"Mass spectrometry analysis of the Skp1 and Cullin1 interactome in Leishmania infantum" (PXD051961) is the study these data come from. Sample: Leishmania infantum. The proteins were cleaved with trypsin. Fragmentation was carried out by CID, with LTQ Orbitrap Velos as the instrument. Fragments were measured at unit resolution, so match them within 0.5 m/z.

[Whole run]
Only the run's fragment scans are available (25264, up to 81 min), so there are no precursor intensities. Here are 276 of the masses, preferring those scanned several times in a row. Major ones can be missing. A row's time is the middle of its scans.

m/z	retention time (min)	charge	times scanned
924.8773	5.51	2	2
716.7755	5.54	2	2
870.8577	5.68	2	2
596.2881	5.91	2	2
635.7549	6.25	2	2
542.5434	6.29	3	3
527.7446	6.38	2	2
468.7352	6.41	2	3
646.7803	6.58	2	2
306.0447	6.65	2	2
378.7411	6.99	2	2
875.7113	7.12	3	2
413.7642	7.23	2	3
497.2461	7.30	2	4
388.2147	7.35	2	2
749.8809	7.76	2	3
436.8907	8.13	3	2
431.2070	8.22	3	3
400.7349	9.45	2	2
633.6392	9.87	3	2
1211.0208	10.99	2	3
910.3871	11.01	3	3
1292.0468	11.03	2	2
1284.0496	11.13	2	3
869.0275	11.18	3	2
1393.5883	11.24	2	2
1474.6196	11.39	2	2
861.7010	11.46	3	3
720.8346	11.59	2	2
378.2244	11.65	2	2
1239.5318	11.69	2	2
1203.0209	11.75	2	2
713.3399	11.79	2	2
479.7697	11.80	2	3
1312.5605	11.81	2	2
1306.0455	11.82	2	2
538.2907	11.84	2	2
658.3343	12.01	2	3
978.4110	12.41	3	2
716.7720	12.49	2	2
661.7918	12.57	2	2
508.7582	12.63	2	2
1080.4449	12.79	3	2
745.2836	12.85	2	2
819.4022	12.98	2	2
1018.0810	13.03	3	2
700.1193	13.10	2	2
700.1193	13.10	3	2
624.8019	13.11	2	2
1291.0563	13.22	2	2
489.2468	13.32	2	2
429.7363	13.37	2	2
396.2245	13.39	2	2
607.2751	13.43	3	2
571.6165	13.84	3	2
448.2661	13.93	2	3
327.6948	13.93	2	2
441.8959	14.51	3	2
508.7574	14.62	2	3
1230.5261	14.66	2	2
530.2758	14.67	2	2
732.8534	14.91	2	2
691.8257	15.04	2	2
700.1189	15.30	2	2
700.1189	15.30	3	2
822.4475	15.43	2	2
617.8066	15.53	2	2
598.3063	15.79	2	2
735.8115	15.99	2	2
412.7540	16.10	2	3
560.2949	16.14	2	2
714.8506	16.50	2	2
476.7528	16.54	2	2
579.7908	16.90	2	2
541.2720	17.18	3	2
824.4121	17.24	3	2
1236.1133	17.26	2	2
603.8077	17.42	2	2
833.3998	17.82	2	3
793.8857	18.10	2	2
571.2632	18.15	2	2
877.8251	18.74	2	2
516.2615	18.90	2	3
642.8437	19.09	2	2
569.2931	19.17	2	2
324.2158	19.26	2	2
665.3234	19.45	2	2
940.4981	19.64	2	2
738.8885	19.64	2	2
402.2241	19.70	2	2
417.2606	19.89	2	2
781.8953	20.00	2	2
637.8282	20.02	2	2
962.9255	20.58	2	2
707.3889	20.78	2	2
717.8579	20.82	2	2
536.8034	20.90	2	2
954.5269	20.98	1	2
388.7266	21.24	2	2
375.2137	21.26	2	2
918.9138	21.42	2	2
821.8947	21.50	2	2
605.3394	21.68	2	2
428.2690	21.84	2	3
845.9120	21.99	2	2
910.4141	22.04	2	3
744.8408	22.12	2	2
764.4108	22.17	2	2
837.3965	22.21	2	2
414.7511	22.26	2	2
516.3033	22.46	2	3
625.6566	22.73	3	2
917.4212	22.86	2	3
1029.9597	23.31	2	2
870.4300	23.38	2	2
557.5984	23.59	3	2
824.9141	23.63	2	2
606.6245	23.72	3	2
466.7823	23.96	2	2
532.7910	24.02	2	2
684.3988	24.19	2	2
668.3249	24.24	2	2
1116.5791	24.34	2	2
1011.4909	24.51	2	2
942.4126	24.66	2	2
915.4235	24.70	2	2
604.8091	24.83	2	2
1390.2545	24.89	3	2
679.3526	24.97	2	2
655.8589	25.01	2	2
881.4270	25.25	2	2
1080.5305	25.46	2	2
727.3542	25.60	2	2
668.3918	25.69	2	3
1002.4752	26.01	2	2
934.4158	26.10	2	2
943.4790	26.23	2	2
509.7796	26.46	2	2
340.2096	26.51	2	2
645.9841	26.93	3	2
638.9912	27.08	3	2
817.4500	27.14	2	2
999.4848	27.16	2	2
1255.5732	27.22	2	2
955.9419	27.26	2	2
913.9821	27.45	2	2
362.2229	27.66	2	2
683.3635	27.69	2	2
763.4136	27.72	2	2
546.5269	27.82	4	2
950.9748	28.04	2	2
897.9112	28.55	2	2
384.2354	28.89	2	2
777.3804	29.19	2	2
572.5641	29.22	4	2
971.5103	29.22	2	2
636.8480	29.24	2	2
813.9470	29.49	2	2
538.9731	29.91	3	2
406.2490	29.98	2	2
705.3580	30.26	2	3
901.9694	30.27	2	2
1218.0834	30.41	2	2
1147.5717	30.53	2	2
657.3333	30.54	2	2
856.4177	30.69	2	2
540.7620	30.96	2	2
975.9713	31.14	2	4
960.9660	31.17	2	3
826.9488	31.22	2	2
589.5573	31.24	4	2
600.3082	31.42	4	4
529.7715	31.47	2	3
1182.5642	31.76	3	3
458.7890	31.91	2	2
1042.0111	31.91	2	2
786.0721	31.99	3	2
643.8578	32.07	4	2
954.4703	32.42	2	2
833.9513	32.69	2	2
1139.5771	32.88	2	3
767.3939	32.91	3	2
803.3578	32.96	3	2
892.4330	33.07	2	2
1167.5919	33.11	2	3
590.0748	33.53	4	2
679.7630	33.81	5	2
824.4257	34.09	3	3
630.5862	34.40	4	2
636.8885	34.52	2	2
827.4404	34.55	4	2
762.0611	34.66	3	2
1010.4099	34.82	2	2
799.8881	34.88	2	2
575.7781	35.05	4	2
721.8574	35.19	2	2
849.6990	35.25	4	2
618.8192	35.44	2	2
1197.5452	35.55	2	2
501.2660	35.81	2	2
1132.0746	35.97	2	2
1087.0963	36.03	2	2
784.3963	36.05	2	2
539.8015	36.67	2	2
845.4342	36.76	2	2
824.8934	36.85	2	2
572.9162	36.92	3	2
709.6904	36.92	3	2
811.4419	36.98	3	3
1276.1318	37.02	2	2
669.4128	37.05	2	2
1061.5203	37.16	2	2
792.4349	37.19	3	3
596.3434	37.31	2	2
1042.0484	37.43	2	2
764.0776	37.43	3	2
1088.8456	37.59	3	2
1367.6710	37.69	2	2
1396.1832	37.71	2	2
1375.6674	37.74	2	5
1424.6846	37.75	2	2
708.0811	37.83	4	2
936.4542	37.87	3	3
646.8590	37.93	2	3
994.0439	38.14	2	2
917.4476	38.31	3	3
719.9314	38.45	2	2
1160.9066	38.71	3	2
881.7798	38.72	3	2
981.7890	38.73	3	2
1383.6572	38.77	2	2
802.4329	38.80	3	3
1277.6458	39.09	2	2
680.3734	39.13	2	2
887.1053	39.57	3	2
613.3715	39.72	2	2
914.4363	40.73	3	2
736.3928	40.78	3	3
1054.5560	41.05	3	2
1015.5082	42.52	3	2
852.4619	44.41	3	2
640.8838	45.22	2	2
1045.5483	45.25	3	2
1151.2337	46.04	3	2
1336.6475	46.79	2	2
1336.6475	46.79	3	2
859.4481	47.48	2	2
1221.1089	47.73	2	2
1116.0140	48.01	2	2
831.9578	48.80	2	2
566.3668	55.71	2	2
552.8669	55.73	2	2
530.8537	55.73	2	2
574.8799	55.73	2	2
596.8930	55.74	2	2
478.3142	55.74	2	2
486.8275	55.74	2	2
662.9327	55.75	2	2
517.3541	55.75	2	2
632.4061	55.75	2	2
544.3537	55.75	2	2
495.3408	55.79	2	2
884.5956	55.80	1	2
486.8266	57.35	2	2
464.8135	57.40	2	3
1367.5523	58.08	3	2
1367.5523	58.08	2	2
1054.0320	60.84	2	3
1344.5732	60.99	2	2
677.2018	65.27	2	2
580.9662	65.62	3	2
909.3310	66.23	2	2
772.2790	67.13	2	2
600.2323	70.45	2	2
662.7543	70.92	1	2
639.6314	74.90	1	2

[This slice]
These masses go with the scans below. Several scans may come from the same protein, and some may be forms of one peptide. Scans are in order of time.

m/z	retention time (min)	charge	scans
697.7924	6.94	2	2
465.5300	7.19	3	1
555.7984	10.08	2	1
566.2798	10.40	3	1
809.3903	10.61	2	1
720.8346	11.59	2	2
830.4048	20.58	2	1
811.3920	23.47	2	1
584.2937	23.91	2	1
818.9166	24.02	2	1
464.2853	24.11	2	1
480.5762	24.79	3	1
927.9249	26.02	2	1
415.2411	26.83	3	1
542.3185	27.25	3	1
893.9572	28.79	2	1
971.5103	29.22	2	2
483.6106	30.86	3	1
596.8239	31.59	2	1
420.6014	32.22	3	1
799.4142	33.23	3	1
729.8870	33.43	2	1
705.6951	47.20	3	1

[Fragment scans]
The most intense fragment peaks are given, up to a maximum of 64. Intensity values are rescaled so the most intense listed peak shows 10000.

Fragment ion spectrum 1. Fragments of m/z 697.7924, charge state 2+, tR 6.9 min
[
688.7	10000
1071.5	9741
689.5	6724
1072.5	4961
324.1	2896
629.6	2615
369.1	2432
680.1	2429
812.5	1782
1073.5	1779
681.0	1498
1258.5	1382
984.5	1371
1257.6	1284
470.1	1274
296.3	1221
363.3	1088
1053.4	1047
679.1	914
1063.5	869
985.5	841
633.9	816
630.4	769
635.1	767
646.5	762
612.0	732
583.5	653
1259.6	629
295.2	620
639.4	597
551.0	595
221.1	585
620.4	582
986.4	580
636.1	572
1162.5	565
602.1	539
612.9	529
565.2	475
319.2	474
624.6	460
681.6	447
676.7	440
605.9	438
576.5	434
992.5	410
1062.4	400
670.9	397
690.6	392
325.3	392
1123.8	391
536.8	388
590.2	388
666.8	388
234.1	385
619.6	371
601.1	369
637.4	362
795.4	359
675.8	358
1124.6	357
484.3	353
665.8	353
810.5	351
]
Peak assignments: 319.2 y3+, 984.5 y9+, 1071.5 y10+, 1257.6 y11+, 629.6 y11++, 324.1 b2+, 1053.4 y10-H2O+, 296.3 a2+, 812.5 y7+ or b7+, 688.7 p-H2O++, 985.5 y9+ isotope, 1072.5 y10+ isotope
Ranking:
1) HWSGDDNTYGSR	near certain

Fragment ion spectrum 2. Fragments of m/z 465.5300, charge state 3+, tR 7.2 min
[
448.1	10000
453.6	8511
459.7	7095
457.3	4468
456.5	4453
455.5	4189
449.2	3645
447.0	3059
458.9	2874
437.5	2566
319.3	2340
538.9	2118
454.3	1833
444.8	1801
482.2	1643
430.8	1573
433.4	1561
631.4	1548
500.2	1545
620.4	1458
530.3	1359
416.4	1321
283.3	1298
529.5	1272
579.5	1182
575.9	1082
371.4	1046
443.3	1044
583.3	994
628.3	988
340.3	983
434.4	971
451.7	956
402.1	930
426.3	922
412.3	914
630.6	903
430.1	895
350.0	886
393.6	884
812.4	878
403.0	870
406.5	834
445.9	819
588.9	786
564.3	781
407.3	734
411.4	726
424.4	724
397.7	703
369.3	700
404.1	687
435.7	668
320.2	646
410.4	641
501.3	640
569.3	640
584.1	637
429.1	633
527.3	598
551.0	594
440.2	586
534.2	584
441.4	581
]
Peak assignments: 319.3 y3+, 482.2 y4+, 457.3 b8++, 538.9 b9++, 583.3 y5+ or b5+, 812.4 y7+ or b7+, 459.7 p-H2O+++
Ranking:
1) HWSGDDNTYGSR	very likely

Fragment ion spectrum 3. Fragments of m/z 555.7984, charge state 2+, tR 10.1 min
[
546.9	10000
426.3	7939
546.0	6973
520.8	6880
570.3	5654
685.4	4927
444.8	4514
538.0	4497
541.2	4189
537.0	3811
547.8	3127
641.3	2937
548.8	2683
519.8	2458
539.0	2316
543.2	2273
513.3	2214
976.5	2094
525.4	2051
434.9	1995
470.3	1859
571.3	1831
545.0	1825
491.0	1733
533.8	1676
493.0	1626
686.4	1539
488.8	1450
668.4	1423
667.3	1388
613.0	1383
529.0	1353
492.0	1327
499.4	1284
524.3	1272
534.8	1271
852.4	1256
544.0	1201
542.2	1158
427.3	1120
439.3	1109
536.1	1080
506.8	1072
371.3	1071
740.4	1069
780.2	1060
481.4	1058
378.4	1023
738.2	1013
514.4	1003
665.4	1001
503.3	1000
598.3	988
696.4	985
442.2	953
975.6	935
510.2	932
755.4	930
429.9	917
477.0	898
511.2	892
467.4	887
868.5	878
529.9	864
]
Peak assignments: 426.3 y4+, 513.3 y5+, 570.3 y6+, 641.3 y7+, 740.4 y8+, 868.5 y9+, 499.4 y10++, 470.3 b4+, 541.2 b5+, 598.3 b6+, 685.4 b7+, 524.3 b5-NH3+, 667.3 b7-H2O+, 668.4 b7-NH3+, 442.2 a4+, 546.9 p-H2O++, 427.3 y4+ isotope, 514.4 y5+ isotope, 542.2 b5+ isotope, 571.3 y6+ isotope, 686.4 b7+ isotope
Ranking:
1) IEQVAGSPPGR	near certain

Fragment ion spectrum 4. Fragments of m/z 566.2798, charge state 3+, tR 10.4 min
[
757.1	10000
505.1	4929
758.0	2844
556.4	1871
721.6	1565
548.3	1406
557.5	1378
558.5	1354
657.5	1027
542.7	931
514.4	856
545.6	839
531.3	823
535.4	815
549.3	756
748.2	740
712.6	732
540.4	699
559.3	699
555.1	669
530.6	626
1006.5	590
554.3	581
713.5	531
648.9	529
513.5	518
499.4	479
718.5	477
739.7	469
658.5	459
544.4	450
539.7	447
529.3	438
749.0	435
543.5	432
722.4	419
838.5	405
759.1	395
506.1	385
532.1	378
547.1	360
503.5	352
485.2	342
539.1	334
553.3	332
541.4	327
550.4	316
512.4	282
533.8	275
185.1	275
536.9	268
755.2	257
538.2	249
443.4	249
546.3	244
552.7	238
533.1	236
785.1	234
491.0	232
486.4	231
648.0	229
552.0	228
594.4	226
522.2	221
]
Peak assignments: 514.4 y4+, 529.3 y10++, 657.5 y12++, 721.6 y13++, 757.1 y14++, 505.1 y14+++, 542.7 y15+++, 185.1 b2+, 512.4 b5+, 718.5 b14++
Ranking:
1) ALAQQQSALNSAHDDK	near certain

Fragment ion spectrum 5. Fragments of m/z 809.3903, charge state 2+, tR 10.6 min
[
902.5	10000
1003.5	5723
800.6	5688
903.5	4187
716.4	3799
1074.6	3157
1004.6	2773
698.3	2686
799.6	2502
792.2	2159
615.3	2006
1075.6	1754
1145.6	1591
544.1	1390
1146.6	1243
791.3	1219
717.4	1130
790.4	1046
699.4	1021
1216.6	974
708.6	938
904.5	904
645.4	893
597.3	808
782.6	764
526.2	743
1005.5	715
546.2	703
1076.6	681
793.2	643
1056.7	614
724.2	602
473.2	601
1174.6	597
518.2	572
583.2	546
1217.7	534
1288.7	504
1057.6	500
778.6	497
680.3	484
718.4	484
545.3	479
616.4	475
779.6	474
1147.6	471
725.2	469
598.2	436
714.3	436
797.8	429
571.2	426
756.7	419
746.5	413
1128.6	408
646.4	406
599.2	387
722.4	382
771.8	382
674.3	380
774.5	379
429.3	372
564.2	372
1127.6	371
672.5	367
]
Peak assignments: 518.2 y5+, 718.4 y7+, 902.5 y9+, 1003.5 y10+, 1074.6 y11+, 1145.6 y12+, 1216.6 y13+, 473.2 b6+, 544.1 b7+, 615.3 b8+, 716.4 b9+, 1127.6 y12-H2O+, 1128.6 y12-NH3+, 526.2 b7-H2O+, 597.3 b8-H2O+, 698.3 b9-H2O+, 800.6 p-H2O++, 545.3 b7+ isotope, 616.4 b8+ isotope, 699.4 b9-H2O+ isotope, 717.4 b9+ isotope, 903.5 y9+ isotope, 1004.6 y10+ isotope, 1075.6 y11+ isotope, 1146.6 y12+ isotope, 1217.7 y13+ isotope
Ranking:
1) ADSGAAAATPSTVNEAGK	very likely

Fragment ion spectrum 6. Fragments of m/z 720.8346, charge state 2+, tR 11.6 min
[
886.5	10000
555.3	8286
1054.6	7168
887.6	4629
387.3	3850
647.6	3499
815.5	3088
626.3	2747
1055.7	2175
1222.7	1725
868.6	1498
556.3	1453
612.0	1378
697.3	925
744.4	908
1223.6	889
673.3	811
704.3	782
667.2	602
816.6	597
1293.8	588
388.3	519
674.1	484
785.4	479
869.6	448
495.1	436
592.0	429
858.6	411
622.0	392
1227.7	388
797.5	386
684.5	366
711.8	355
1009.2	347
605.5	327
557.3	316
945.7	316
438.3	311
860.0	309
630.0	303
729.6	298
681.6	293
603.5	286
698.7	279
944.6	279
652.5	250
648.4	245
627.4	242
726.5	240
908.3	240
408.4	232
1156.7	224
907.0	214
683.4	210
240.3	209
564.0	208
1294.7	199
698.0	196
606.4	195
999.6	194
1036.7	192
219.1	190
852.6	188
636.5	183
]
Peak assignments: 387.3 y4+, 555.3 y6+, 626.3 y7+, 697.3 y8+, 1156.7 y13+, 1227.7 y14+, 744.4 b9+, 815.5 b10+, 886.5 b11+, 1054.6 b13+, 1222.7 b15+, 1293.8 b16+, 726.5 b9-H2O+, 797.5 b10-H2O+, 868.6 b11-H2O+, 858.6 a11+, 388.3 y4+ isotope, 556.3 y6+ isotope, 627.4 y7+ isotope, 816.6 b10+ isotope, 869.6 b11-H2O+ isotope, 887.6 b11+ isotope, 1055.7 b13+ isotope, 1223.6 b15+ isotope, 1294.7 b16+ isotope
Ranking:
1) AAAAASDGEAAPAPAAE	near certain

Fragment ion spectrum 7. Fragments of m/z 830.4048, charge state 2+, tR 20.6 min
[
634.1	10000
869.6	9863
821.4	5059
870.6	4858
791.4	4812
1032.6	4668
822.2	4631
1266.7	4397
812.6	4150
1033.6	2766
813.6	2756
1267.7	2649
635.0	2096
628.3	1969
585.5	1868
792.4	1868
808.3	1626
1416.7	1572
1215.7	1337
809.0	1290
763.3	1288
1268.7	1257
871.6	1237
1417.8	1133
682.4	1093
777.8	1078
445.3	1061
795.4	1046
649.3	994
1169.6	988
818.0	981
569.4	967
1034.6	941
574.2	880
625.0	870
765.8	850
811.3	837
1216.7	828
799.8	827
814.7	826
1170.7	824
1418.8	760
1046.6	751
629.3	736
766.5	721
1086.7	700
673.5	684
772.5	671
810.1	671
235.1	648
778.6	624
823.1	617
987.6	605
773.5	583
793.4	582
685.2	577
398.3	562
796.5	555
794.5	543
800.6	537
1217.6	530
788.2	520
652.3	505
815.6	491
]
Peak assignments: 445.3 y4+, 574.2 y5+, 673.5 y6+, 772.5 y7+, 869.6 y8+, 1032.6 y9+, 1169.6 y10+, 585.5 y10++, 1266.7 y11+, 634.1 y11++, 628.3 b5+, 791.4 b6+, 987.6 b8+, 1086.7 b9+, 1215.7 b10+, 1416.7 b12+, 625.0 y11-H2O++, 763.3 a6+, 821.4 p-H2O++, 629.3 b5+ isotope, 792.4 b6+ isotope, 870.6 y8+ isotope, 1033.6 y9+ isotope, 1170.7 y10+ isotope, 1216.7 b10+ isotope, 1267.7 y11+ isotope, 1417.8 b12+ isotope
Ranking:
1) (+42.01)-SYTPHYPVVESNPK	near certain

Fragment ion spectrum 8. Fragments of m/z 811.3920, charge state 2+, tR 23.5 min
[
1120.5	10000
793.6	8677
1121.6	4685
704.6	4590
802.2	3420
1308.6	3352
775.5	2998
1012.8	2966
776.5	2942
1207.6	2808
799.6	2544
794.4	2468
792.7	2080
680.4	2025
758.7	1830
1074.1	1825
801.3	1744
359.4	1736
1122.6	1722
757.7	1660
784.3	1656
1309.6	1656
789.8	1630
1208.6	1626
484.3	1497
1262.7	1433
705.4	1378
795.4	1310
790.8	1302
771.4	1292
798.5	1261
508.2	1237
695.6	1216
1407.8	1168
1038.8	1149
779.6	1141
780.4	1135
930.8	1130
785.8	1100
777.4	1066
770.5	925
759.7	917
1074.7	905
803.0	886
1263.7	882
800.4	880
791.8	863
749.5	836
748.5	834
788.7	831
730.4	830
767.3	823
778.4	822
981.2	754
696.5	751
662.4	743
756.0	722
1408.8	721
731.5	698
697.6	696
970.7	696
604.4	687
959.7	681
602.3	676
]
Peak assignments: 508.2 y4+, 680.4 y6+, 779.6 y7+, 1120.5 y10+, 1207.6 y11+, 604.4 y11++, 1308.6 y12+, 1407.8 y13+, 704.6 y13++, 662.4 y6-H2O+, 484.3 b5-H2O+, 802.2 p-H2O++, 1121.6 y10+ isotope, 1208.6 y11+ isotope, 1309.6 y12+ isotope, 1408.8 y13+ isotope
Ranking:
1) TIVTSPEDVTASMDR	near certain

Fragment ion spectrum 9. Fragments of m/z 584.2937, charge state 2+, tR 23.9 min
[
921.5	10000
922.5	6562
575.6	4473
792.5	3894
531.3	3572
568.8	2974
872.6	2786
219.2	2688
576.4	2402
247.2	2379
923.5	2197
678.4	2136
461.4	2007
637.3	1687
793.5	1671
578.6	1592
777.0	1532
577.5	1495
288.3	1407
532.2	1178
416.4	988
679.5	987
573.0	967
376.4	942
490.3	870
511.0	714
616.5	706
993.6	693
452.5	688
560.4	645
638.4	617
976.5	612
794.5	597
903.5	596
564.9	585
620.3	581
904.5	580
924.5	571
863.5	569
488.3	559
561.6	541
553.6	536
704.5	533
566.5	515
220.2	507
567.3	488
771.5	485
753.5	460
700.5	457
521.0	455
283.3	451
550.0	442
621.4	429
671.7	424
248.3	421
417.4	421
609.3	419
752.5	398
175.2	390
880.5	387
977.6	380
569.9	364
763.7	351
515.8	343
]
Peak assignments: 175.2 y1+, 288.3 y2+, 416.4 y3+, 531.3 y4+, 678.4 y5+, 792.5 y6+, 921.5 y7+, 461.4 y7++, 247.2 b2+, 376.4 b3+, 490.3 b4+, 637.3 b5+, 752.5 b6+, 880.5 b7+, 993.6 b8+, 903.5 y7-H2O+, 620.3 b5-NH3+, 863.5 b7-NH3+, 976.5 b8-NH3+, 219.2 a2+, 609.3 a5+, 575.6 p-H2O++, 532.2 y4+ isotope, 638.4 b5+ isotope, 679.5 y5+ isotope, 793.5 y6+ isotope, 922.5 y7+ isotope, 977.6 b8-NH3+ isotope
Ranking:
1) FVENFDQLR	near certain

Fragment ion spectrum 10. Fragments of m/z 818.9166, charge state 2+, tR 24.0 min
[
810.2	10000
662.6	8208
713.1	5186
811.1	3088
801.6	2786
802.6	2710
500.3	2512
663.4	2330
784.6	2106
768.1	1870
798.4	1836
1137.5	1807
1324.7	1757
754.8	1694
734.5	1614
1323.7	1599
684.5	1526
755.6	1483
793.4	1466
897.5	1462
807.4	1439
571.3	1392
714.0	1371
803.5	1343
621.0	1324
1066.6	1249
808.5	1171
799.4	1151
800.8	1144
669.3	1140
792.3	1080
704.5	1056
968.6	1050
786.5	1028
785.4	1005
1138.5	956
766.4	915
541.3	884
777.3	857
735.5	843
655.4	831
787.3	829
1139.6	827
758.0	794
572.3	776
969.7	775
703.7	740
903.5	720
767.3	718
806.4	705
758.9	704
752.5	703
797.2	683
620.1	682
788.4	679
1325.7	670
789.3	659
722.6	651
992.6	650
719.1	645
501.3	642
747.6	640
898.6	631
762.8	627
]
Peak assignments: 500.3 y4+, 571.3 y5+, 734.5 y6+, 897.5 y7+, 968.6 y8+, 1323.7 y11+, 662.6 y11++, 713.1 y12++, 669.3 b6+, 903.5 b8+, 1066.6 b9+, 1137.5 b10+, 810.2 p-H2O++, 501.3 y4+ isotope, 735.5 y6+ isotope, 898.6 y7+ isotope, 969.7 y8+ isotope, 1138.5 b10+ isotope
Ranking:
1) VLTPEEAYYAPVER	near certain

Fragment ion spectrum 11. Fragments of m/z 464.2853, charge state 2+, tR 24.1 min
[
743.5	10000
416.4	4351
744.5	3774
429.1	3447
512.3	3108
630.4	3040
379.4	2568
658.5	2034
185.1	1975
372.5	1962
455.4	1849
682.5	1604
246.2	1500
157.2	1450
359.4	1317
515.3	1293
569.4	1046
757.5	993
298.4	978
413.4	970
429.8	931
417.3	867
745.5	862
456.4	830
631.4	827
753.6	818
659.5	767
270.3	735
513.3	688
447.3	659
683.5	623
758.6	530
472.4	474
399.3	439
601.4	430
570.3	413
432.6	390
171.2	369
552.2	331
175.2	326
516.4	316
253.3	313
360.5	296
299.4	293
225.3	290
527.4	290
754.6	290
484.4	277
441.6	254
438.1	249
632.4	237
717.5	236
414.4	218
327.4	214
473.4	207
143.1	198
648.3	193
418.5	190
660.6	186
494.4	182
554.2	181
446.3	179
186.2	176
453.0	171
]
Peak assignments: 175.2 y1+, 246.2 y2+, 359.4 y3+, 416.4 y4+, 515.3 y5+, 630.4 y6+, 743.5 y7+, 372.5 y7++, 429.1 y8++, 185.1 b2+, 298.4 b3+, 413.4 b4+, 512.3 b5+, 569.4 b6+, 682.5 b7+, 753.6 b8+, 399.3 y4-NH3+, 494.4 b5-H2O+, 270.3 a3+, 484.4 a5+, 157.2 a2+ or y1-H2O+, 455.4 p-H2O++, 360.5 y3+ isotope, 414.4 b4+ isotope, 417.3 y4+ isotope, 513.3 b5+ isotope, 516.4 y5+ isotope, 570.3 b6+ isotope, 631.4 y6+ isotope, 683.5 b7+ isotope, 744.5 y7+ isotope, 754.6 b8+ isotope
Ranking:
1) AILDVGLAR	near certain

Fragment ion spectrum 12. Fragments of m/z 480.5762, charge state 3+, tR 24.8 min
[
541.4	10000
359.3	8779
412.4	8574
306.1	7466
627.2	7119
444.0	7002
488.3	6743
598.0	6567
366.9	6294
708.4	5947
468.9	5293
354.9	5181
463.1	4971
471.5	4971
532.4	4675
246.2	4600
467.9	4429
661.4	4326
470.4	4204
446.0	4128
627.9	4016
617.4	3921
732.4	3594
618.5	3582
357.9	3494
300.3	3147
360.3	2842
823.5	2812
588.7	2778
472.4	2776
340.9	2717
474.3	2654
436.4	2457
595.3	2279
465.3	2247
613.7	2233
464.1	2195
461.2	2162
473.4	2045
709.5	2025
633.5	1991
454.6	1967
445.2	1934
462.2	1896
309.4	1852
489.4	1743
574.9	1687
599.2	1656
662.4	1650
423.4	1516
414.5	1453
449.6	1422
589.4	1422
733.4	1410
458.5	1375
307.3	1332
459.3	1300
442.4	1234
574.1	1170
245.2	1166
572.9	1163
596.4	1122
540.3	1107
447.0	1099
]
Peak assignments: 246.2 y2+, 359.3 y3+, 488.3 y4+, 617.4 y5+, 309.4 y5++, 732.4 y6+, 366.9 y6++, 423.4 y7++, 300.3 b3+, 595.3 b6+, 708.4 b7+, 354.9 b7++, 823.5 b8+, 412.4 b8++, 541.4 b10++, 598.0 b11++, 633.5 b12++, 360.3 y3+ isotope, 489.4 y4+ isotope, 596.4 b6+ isotope, 709.5 b7+ isotope, 733.4 y6+ isotope
Ranking:
1) DAIHSALDEELAR	near certain

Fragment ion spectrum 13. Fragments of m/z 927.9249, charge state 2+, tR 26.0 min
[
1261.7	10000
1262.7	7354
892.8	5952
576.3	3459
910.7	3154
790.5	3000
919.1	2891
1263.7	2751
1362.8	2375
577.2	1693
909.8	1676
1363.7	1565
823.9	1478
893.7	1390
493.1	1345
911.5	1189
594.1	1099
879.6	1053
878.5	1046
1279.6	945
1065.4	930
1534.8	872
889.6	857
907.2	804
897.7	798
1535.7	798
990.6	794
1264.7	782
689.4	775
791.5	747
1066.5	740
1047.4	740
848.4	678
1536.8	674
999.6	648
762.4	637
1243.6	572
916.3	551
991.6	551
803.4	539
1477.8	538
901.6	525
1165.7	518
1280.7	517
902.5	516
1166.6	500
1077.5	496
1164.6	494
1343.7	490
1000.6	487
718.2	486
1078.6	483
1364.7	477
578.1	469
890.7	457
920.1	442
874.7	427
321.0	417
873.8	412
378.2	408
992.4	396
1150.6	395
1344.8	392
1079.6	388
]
Peak assignments: 576.3 y5+, 689.4 y6+, 790.5 y7+, 889.6 y8+, 990.6 y9+, 1077.5 y10+, 1164.6 y11+, 1261.7 y12+, 1362.8 y13+, 1477.8 y14+, 1534.8 y15+, 321.0 b2+, 378.2 b3+, 493.1 b4+, 594.1 b5+, 1065.4 b10+, 1279.6 b12+, 1243.6 y12-H2O+, 1047.4 b10-H2O+, 919.1 p-H2O++, 577.2 y5+ isotope, 791.5 y7+ isotope, 890.7 y8+ isotope, 991.6 y9+ isotope, 1066.5 b10+ isotope, 1262.7 y12+ isotope, 1280.7 b12+ isotope, 1363.7 y13+ isotope, 1535.7 y15+ isotope
Ranking:
1) C(+57.02)C(+57.02)GDTPSSTVTLGC(+57.02)LVK	near certain

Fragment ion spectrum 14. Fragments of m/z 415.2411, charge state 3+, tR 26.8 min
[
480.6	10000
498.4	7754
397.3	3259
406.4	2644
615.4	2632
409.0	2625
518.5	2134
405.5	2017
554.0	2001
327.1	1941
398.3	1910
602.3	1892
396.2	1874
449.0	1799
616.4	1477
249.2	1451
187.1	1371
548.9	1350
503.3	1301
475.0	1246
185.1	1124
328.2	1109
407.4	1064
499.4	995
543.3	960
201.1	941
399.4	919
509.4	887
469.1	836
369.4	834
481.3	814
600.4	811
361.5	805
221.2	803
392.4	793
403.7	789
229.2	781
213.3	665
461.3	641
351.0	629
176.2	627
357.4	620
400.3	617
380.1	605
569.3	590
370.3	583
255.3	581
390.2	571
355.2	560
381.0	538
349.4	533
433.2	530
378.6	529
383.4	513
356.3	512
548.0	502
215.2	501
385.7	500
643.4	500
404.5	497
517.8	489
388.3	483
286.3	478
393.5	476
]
Peak assignments: 405.5 y7++, 449.0 y8++, 498.4 y9++, 548.9 y10++, 249.2 b2+, 221.2 a2+
Ranking:
1) FTVSAVEHIIK	near certain

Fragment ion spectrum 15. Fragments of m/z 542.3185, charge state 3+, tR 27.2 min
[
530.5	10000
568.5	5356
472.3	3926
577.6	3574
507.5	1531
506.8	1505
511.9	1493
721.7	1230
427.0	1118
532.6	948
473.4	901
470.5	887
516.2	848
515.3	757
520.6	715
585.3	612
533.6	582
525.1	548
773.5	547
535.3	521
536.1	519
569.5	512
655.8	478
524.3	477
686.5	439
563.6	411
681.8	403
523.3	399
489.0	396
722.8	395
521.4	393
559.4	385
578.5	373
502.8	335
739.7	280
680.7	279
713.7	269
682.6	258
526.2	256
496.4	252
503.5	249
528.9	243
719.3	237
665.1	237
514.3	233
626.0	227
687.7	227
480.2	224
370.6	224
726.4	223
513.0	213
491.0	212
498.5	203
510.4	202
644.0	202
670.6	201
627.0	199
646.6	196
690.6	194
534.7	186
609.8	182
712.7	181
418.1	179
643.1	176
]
Peak assignments: 472.3 y4+, 585.3 y5+, 686.5 y6+, 773.5 y7+, 427.0 b8++, 470.5 b9++, 577.6 b11++, 507.5 b5-H2O+, 511.9 b10-H2O++, 568.5 b11-H2O++, 473.4 y4+ isotope, 687.7 y6+ isotope
Ranking:
1) RLPTGTLLSTIPEAR	very likely

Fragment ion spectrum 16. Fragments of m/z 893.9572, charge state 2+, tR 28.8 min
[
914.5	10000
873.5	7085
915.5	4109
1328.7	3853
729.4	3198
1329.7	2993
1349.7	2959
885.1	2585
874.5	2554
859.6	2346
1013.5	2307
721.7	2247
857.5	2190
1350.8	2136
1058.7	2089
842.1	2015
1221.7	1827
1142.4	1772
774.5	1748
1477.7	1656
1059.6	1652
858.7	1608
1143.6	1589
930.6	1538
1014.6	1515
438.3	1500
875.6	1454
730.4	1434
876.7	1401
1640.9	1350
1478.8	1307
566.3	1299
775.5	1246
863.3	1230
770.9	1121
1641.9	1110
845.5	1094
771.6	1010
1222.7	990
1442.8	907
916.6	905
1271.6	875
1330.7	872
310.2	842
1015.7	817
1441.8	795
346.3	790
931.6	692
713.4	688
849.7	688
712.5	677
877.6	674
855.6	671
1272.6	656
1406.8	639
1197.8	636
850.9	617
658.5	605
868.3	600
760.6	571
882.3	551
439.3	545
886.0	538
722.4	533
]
Peak assignments: 310.2 y2+, 438.3 y4+, 566.3 y5+, 729.4 y6+, 857.5 y7+, 914.5 y8+, 1013.5 y9+, 1271.6 y11+, 1328.7 y12+, 1441.8 y13+, 721.7 y13++, 770.9 y14++, 346.3 b3+, 774.5 b7+, 873.5 b8+, 930.6 b9+, 1058.7 b10+, 1221.7 b11+, 1349.7 b12+, 1406.8 b13+, 1477.7 b14+, 1640.9 b15+, 855.6 b8-H2O+, 845.5 a8+, 885.1 p-H2O++, 439.3 y4+ isotope, 730.4 y6+ isotope, 874.5 b8+ isotope, 915.5 y8+ isotope, 931.6 b9+ isotope, 1014.6 y9+ isotope, 1059.6 b10+ isotope, 1222.7 b11+ isotope, 1272.6 y11+ isotope, 1329.7 y12+ isotope, 1350.8 b12+ isotope, 1478.8 b14+ isotope, 1641.9 b15+ isotope
Ranking:
1) VFVIGEEVGQYQGAYK	near certain

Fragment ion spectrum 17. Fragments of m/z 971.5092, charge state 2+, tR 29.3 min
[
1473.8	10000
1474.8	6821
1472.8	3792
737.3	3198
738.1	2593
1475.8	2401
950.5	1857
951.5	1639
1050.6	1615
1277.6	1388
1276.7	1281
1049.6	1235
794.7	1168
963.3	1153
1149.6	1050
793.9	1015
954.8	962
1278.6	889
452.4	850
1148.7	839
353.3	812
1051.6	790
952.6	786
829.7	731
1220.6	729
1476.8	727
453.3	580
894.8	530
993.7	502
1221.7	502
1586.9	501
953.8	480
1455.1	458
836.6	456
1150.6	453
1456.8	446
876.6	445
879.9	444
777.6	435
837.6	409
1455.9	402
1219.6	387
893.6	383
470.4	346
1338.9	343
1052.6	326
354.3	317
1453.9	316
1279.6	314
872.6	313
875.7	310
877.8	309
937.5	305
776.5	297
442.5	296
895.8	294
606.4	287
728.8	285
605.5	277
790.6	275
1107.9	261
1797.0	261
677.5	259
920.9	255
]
Peak assignments: 605.5 y6+, 836.6 y8+, 950.5 y9+, 1049.6 y10+, 1148.7 y11+, 1219.6 y12+, 1276.7 y13+, 1472.8 y15+, 737.3 y15++, 470.4 b5+, 794.7 b9+, 893.6 b10+, 452.4 b5-H2O+, 776.5 b9-H2O+, 875.7 b10-H2O+, 876.6 b10-NH3+, 442.5 a5+, 963.3 p-NH3++, 877.8 b10-NH3+ isotope
Ranking:
1) VSVALPVGAVVNC(+57.02)ADNTGAK	very likely

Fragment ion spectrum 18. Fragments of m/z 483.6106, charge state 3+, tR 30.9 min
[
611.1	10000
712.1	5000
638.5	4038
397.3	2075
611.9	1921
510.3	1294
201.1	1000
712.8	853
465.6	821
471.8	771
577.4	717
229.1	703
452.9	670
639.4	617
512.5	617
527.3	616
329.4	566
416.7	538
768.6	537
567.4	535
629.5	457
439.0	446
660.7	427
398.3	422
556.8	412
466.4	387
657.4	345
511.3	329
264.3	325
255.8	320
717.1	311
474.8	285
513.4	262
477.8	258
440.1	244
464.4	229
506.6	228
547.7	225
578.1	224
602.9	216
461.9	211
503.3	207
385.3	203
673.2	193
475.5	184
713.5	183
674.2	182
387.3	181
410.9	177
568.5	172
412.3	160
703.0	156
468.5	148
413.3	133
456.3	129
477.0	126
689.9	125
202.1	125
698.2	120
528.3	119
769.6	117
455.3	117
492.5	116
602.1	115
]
Peak assignments: 527.3 y5+, 567.4 y10++, 611.1 y11++, 461.9 b8++, 201.1 a2+, 510.3 b9++ or y5-NH3+, 528.3 y5+ isotope
Ranking:
1) DLSSKPFFPALVK	near certain

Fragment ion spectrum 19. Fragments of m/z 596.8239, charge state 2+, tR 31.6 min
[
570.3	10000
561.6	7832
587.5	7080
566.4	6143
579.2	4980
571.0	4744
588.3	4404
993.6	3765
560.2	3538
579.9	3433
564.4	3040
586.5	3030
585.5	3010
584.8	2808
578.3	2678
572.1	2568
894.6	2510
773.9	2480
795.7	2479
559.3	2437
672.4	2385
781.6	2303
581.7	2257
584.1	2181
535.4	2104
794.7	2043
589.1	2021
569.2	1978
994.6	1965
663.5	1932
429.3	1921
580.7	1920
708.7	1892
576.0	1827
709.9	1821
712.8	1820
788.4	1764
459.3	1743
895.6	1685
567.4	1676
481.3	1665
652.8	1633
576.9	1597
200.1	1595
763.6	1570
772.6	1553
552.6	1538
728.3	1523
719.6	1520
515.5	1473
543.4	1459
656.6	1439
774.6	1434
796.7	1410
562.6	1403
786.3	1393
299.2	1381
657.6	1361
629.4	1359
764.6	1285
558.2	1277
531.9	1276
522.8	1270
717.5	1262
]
Peak assignments: 763.6 y7+, 894.6 y8+, 993.6 y9+, 561.6 y10++, 200.1 b2+, 299.2 b3+, 559.3 b5+, 672.4 b6+, 587.5 p-H2O++, 895.6 y8+ isotope, 994.6 y9+ isotope
Ranking:
1) AQVMELFAGVK	very likely

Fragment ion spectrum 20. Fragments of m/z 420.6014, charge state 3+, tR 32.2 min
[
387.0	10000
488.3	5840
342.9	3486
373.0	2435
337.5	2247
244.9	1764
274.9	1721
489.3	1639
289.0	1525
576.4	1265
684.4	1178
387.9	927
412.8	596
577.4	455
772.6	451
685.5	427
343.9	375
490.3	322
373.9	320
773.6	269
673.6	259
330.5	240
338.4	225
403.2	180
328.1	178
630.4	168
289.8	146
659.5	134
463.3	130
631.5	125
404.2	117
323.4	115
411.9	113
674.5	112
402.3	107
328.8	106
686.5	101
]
Peak assignments: 488.3 y4+, 244.9 y4++, 684.4 y6+, 342.9 y6++, 576.4 b5+, 289.0 b5++, 673.6 b6+, 337.5 b6++, 772.6 b7+, 387.0 b7++, 489.3 y4+ isotope, 577.4 b5+ isotope, 674.5 b6+ isotope, 685.5 y6+ isotope, 773.6 b7+ isotope
Ranking:
1) VLHLIPVPFPK	very likely

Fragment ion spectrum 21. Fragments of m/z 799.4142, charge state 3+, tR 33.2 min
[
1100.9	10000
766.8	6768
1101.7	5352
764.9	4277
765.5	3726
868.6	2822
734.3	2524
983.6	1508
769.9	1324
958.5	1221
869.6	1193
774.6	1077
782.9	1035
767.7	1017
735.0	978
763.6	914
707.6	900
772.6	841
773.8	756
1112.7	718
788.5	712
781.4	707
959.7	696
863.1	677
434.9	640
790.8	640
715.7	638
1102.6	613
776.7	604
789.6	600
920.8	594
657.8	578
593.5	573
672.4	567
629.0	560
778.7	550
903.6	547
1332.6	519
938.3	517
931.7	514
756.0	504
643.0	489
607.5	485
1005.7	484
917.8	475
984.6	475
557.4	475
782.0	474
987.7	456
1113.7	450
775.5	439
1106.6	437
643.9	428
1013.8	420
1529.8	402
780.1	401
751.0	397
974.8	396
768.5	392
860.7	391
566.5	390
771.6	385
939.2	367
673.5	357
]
Peak assignments: 557.4 y5+, 672.4 y6+, 771.6 y7+, 868.6 y8+, 434.9 y8++, 983.6 y9+, 1112.7 y10+, 987.7 y18++, 1100.9 y20++, 766.8 y21+++, 607.5 b11++, 643.0 b12++, 707.6 b13++, 764.9 b14++, 863.1 b16++, 1005.7 b19++, 734.3 y13++ or y20+++, 869.6 y8+ isotope, 984.6 y9+ isotope, 1113.7 y10+ isotope
Ranking:
1) VPPEVGVHDPWAEDPVDVAVIR	near certain

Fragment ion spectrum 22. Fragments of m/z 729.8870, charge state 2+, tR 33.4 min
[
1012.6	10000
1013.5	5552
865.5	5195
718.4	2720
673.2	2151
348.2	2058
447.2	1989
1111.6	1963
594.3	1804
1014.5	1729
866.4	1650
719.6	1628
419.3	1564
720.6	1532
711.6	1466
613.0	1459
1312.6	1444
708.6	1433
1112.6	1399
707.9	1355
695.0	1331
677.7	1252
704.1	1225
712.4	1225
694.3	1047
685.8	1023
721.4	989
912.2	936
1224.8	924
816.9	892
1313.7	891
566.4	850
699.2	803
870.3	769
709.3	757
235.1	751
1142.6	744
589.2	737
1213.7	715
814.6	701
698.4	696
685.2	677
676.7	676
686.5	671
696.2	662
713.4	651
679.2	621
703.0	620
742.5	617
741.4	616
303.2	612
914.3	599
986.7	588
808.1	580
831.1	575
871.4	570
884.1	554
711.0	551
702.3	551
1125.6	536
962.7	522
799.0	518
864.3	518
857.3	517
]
Peak assignments: 589.2 y6+, 718.4 y7+, 865.5 y8+, 1012.6 y9+, 1111.6 y10+, 1224.8 y11+, 613.0 y11++, 235.1 b2+, 348.2 b3+, 447.2 b4+, 594.3 b5+, 741.4 b6+, 1142.6 b10+, 1213.7 b11+, 1312.6 b12+, 1125.6 b10-NH3+, 419.3 a4+, 566.4 a5+, 719.6 y7+ isotope, 866.4 y8+ isotope, 1013.5 y9+ isotope, 1112.6 y10+ isotope, 1313.7 b12+ isotope
Ranking:
1) YALVFFENSAAVK	near certain

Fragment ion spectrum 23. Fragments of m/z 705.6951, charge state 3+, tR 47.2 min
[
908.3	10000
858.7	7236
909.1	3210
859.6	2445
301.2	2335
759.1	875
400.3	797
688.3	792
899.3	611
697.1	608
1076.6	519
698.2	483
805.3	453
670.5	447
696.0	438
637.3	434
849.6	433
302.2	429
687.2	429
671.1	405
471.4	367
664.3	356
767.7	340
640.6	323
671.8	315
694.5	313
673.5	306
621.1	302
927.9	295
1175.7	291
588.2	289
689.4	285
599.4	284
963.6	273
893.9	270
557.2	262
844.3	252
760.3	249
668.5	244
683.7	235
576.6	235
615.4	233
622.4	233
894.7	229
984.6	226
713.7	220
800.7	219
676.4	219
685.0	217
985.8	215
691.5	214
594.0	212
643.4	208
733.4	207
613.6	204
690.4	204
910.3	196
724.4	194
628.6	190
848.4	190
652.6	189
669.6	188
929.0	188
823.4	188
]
Peak assignments: 301.2 y3+, 400.3 y4+, 471.4 y5+, 599.4 y6+, 676.4 b6+, 805.3 b7+, 1076.6 b10+, 1175.7 b11+, 759.1 b14++, 858.7 b16++, 908.3 b17++
Ranking:
1) ADSC(+57.02)ELESAIVELVQAVPGK	very likely

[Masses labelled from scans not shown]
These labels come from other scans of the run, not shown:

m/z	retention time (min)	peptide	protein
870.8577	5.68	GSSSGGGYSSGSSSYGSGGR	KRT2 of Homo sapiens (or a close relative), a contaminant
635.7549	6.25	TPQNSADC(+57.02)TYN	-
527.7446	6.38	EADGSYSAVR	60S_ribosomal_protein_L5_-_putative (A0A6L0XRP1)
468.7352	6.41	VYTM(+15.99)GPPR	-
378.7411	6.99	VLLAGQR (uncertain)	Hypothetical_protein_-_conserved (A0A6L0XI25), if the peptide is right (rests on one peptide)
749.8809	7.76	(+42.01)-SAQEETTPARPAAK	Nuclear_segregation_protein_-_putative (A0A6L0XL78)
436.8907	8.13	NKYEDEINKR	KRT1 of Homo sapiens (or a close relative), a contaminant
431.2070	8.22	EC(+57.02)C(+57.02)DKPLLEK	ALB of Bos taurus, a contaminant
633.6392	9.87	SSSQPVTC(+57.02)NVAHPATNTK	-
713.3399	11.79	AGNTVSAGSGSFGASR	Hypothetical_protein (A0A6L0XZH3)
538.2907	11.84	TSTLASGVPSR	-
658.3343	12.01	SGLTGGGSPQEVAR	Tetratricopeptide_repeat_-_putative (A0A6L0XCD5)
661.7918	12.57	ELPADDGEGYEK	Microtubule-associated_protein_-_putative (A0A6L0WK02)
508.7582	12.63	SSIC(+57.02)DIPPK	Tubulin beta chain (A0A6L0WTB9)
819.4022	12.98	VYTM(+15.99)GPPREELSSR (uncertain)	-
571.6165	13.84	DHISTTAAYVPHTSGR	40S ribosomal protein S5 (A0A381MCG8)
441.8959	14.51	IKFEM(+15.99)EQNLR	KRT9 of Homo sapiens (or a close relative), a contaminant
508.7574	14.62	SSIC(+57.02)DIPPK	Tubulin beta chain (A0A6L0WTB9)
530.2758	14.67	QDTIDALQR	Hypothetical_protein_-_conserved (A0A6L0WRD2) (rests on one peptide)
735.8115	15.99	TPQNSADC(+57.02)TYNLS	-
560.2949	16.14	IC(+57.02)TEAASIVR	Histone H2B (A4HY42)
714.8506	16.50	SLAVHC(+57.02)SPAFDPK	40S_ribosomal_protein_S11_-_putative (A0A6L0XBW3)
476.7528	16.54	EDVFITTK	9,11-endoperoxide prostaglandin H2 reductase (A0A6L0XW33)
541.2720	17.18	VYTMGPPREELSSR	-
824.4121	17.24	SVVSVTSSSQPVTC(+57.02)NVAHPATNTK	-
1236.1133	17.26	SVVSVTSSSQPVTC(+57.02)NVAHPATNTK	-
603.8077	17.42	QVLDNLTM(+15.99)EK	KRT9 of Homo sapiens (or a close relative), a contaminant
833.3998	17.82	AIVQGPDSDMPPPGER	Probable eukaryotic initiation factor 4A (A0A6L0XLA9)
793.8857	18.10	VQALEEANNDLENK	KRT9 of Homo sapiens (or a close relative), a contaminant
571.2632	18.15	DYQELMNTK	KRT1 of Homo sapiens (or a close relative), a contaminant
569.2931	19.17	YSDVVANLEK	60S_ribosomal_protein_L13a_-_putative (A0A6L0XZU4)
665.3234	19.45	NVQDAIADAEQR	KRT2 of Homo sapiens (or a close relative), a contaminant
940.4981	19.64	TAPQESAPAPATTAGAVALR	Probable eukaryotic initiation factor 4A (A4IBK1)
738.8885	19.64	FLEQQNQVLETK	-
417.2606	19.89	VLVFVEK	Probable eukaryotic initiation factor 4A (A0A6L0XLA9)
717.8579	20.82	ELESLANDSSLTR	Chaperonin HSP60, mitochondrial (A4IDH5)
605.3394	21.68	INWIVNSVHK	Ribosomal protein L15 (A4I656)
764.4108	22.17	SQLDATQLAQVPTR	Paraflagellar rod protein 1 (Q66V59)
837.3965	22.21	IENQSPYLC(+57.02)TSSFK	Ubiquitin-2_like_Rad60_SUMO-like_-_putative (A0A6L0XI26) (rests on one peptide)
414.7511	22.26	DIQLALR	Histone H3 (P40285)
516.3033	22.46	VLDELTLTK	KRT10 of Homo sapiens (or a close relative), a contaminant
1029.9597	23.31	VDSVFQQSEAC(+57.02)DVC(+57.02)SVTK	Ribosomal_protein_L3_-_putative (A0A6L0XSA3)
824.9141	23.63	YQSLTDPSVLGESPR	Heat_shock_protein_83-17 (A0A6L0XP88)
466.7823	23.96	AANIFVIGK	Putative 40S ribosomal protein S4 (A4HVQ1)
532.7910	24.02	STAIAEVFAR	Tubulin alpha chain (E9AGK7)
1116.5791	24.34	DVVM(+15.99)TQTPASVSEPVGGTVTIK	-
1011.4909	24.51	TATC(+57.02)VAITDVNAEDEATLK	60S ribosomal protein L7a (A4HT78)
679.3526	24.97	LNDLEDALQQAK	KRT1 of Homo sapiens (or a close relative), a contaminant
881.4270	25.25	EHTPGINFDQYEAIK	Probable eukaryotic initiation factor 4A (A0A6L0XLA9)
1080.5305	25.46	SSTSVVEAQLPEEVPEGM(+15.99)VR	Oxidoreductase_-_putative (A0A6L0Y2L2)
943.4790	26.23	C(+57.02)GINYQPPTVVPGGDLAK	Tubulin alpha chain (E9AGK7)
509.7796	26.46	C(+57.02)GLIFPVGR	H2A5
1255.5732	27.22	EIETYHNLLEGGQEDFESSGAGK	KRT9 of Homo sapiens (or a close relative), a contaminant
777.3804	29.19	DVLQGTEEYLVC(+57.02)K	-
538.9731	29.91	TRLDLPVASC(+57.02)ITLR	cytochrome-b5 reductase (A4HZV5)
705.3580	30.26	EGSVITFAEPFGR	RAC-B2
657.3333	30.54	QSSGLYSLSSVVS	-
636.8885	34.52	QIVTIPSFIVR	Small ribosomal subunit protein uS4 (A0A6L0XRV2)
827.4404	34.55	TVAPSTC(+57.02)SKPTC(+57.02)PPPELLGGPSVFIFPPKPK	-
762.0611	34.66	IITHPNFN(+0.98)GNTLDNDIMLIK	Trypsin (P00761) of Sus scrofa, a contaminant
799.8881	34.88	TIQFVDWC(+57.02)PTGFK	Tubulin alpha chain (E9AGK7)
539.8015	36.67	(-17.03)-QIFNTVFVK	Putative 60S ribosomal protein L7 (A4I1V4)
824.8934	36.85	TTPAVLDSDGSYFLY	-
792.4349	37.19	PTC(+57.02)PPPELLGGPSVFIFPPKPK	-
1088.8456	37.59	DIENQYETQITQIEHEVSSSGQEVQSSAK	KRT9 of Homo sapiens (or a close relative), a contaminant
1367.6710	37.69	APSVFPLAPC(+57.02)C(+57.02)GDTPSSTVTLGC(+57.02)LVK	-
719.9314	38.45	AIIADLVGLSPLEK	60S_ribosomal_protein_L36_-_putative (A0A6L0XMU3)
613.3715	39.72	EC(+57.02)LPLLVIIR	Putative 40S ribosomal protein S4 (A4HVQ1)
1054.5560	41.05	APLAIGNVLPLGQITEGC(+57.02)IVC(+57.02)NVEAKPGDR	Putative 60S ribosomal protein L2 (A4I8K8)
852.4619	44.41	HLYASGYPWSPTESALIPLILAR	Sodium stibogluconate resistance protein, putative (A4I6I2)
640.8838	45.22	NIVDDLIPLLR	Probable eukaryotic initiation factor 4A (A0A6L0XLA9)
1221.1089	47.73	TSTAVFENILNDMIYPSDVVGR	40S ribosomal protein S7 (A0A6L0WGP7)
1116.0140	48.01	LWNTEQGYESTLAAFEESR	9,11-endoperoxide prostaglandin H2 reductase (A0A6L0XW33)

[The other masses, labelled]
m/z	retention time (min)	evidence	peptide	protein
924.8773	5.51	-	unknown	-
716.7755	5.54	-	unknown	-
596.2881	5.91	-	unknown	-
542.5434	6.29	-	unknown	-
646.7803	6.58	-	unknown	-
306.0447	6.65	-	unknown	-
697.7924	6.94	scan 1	HWSGDDNTYGSR	Glutaminyl_cyclase_-_putative (A0A6L0WHU8)
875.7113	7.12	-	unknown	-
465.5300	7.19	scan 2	HWSGDDNTYGSR	Glutaminyl_cyclase_-_putative (A0A6L0WHU8)
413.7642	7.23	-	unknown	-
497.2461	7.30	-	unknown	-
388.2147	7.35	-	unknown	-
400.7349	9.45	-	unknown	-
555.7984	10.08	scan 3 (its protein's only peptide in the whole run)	IEQVAGSPPGR	Kinesin-like protein (A0A6L0XH53) (rests on one peptide)
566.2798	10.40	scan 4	ALAQQQSALNSAHDDK	ATP_synthase_-_epsilon_chain_-_putative (A0A6L0XK66)
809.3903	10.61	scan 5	ADSGAAAATPSTVNEAGK	2-oxoisovalerate dehydrogenase subunit alpha (A0A6L0XNG6)
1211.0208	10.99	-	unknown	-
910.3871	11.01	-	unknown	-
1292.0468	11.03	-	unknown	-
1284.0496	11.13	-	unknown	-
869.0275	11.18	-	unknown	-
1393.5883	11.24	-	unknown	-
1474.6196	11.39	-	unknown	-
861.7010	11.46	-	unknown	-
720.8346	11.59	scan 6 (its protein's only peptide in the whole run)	AAAAASDGEAAPAPAAE	40S_ribosomal_protein_S10_-_putative (A0A6L0Y1I8) (rests on one peptide)
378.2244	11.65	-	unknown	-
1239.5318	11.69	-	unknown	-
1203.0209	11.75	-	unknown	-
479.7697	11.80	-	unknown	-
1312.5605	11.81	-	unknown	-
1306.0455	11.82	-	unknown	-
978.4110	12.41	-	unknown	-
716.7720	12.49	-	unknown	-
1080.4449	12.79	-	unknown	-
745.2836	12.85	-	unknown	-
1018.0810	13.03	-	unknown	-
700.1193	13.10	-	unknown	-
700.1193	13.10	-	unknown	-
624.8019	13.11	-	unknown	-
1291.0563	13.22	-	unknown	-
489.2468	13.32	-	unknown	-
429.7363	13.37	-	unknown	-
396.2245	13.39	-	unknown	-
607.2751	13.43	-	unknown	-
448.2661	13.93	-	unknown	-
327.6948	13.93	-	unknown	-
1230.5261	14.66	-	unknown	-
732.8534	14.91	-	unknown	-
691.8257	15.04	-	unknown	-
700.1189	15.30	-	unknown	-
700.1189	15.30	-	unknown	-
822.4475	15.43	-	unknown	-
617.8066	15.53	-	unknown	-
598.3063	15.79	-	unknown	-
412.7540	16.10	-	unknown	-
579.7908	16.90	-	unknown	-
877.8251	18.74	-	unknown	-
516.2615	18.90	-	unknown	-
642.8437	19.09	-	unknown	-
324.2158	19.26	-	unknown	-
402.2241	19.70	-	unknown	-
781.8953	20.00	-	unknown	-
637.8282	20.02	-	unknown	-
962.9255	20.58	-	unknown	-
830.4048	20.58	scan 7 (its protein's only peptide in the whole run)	(+42.01)-SYTPHYPVVESNPK	Peptidyl-prolyl cis-trans isomerase (A0A6L0XRE9) (rests on one peptide)
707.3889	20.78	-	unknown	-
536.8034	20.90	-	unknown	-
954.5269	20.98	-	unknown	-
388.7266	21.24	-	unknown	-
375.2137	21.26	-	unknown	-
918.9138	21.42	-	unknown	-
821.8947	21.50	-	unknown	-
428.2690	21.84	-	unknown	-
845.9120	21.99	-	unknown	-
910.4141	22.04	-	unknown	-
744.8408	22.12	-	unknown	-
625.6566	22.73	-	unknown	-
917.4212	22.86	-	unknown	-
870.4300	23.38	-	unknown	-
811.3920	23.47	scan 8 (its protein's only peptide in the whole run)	TIVTSPEDVTASMDR	PAPLE22 (rests on one peptide)
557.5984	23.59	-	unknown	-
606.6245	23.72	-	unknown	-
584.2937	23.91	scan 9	FVENFDQLR	Glutaminyl_cyclase_-_putative (A0A6L0WHU8)
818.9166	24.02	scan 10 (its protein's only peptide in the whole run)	VLTPEEAYYAPVER	Delta(24(24(1)))-sterol reductase (A0A6L0XXT3) (rests on one peptide)
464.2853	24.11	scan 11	AILDVGLAR	60S_ribosomal_protein_L5_-_putative (A0A6L0XRP1)
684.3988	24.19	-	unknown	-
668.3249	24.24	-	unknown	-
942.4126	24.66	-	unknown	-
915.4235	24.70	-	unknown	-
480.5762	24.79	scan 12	DAIHSALDEELAR	Pyruvate dehydrogenase E1 component subunit beta (A0A6L0XQK2)
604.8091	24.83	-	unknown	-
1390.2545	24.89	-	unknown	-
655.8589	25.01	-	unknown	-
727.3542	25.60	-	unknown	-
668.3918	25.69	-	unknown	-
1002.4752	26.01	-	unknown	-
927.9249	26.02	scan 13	C(+57.02)C(+57.02)GDTPSSTVTLGC(+57.02)LVK	-
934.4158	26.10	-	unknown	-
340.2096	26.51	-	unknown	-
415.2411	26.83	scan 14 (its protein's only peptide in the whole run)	FTVSAVEHIIK	Tctex-1_family_-_putative (A0A6L0XTG1) (rests on one peptide)
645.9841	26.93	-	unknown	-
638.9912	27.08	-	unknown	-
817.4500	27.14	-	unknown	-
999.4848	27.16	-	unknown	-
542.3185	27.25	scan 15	RLPTGTLLSTIPEAR	2-oxoisovalerate dehydrogenase subunit alpha (A0A6L0XNG6)
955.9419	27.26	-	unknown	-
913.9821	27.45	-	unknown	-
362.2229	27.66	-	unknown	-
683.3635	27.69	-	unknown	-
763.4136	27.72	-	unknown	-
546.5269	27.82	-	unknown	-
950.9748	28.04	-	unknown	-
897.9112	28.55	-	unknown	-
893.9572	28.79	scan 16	VFVIGEEVGQYQGAYK	Pyruvate dehydrogenase E1 component subunit beta (A0A6L0XQK2)
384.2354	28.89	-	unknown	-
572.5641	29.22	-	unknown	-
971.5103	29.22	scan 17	VSVALPVGAVVNC(+57.02)ADNTGAK	Putative 60S ribosomal protein L23 (A0A381MV60)
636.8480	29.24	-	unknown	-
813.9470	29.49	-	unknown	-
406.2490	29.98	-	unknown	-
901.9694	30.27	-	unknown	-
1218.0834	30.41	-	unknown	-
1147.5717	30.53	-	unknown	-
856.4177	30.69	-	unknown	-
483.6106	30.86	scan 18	DLSSKPFFPALVK	Nucleoside diphosphate kinase (A0A6L0XYD8)
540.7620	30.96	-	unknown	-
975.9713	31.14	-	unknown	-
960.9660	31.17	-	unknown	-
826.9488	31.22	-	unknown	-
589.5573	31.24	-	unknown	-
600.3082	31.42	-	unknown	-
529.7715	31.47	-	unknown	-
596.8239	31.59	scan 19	AQVMELFAGVK	RNA_binding_protein_-_putative (A0A6L0XRM4)
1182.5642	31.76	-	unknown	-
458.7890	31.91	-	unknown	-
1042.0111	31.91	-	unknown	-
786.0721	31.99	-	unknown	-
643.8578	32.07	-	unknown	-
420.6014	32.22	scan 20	VLHLIPVPFPK	Glutaminyl_cyclase_-_putative (A0A6L0WHU8)
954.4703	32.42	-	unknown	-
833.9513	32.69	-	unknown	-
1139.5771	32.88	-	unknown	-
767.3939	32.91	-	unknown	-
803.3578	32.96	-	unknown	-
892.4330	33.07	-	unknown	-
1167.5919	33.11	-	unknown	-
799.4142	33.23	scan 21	VPPEVGVHDPWAEDPVDVAVIR	Glutaminyl_cyclase_-_putative (A0A6L0WHU8)
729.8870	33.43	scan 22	YALVFFENSAAVK	RNA_binding_protein_-_putative (A0A6L0XRM4)
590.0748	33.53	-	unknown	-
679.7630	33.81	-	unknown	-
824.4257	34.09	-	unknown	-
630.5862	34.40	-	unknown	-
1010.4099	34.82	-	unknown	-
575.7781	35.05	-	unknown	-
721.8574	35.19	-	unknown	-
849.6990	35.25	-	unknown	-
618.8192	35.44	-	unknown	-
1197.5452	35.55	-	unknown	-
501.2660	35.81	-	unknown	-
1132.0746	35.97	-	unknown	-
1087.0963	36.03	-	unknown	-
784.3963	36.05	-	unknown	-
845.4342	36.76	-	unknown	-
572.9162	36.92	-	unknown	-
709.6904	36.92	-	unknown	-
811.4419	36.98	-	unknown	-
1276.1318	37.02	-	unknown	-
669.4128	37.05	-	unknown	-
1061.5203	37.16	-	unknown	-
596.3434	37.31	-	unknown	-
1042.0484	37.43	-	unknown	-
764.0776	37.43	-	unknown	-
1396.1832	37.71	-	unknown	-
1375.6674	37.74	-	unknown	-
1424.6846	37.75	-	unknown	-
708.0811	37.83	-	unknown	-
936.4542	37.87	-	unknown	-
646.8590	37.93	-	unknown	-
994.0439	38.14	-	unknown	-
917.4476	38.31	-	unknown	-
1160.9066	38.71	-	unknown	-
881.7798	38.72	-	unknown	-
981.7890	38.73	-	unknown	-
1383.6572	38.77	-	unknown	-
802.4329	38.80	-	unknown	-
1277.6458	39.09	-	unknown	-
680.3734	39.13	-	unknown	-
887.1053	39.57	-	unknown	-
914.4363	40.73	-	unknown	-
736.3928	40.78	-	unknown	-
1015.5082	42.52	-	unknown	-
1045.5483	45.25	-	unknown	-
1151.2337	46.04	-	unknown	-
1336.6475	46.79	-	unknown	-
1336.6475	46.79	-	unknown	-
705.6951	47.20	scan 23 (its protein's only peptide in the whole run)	ADSC(+57.02)ELESAIVELVQAVPGK	Hypothetical_protein_-_conserved (A0A6L0XV11) (rests on one peptide)
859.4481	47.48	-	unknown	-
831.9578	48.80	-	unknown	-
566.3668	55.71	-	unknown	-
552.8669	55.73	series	likely an ethoxylated polymer, one of a series with steps of C2H4O	-
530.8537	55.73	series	likely an ethoxylated polymer, one of a series with steps of C2H4O	-
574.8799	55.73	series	likely an ethoxylated polymer, one of a series with steps of C2H4O	-
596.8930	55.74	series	likely an ethoxylated polymer, one of a series with steps of C2H4O	-
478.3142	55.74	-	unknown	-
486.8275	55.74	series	likely an ethoxylated polymer, one of a series with steps of C2H4O	-
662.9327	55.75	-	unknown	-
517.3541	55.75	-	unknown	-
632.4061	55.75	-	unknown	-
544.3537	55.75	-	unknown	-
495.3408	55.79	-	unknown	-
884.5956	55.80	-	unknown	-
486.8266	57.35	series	likely an ethoxylated polymer, one of a series with steps of C2H4O	-
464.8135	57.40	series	likely an ethoxylated polymer, one of a series with steps of C2H4O	-
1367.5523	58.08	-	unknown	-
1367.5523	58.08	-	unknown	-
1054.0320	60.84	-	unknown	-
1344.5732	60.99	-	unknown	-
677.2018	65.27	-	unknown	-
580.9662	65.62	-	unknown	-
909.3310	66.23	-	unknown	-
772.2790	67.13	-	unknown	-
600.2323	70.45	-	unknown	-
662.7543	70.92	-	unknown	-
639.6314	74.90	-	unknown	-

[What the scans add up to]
- Scans 1, 2, 9, 20 and 21: 4 peptides of Glutaminyl_cyclase_-_putative (LINF_050014700, A0A6L0WHU8). These scans cover residues 97-118, 612-623, 790-798 and 858-868 of its 907 residues.
- Scans 5 and 15: 2 peptides of 2-oxoisovalerate dehydrogenase subunit alpha (LINF_210022900, A0A6L0XNG6). These scans cover residues 76-93 and 252-266 of its 479 residues.
- Scans 12 and 16: 2 peptides of Pyruvate dehydrogenase E1 component subunit beta (LINF_250023800, A0A6L0XQK2). These scans cover residues 29-41 and 45-60 of its 350 residues.
- Scans 19 and 22: 2 peptides of RNA_binding_protein_-_putative (LINF_320013000, A0A6L0XRM4). These scans cover residues 90-102 and 151-161 of its 235 residues.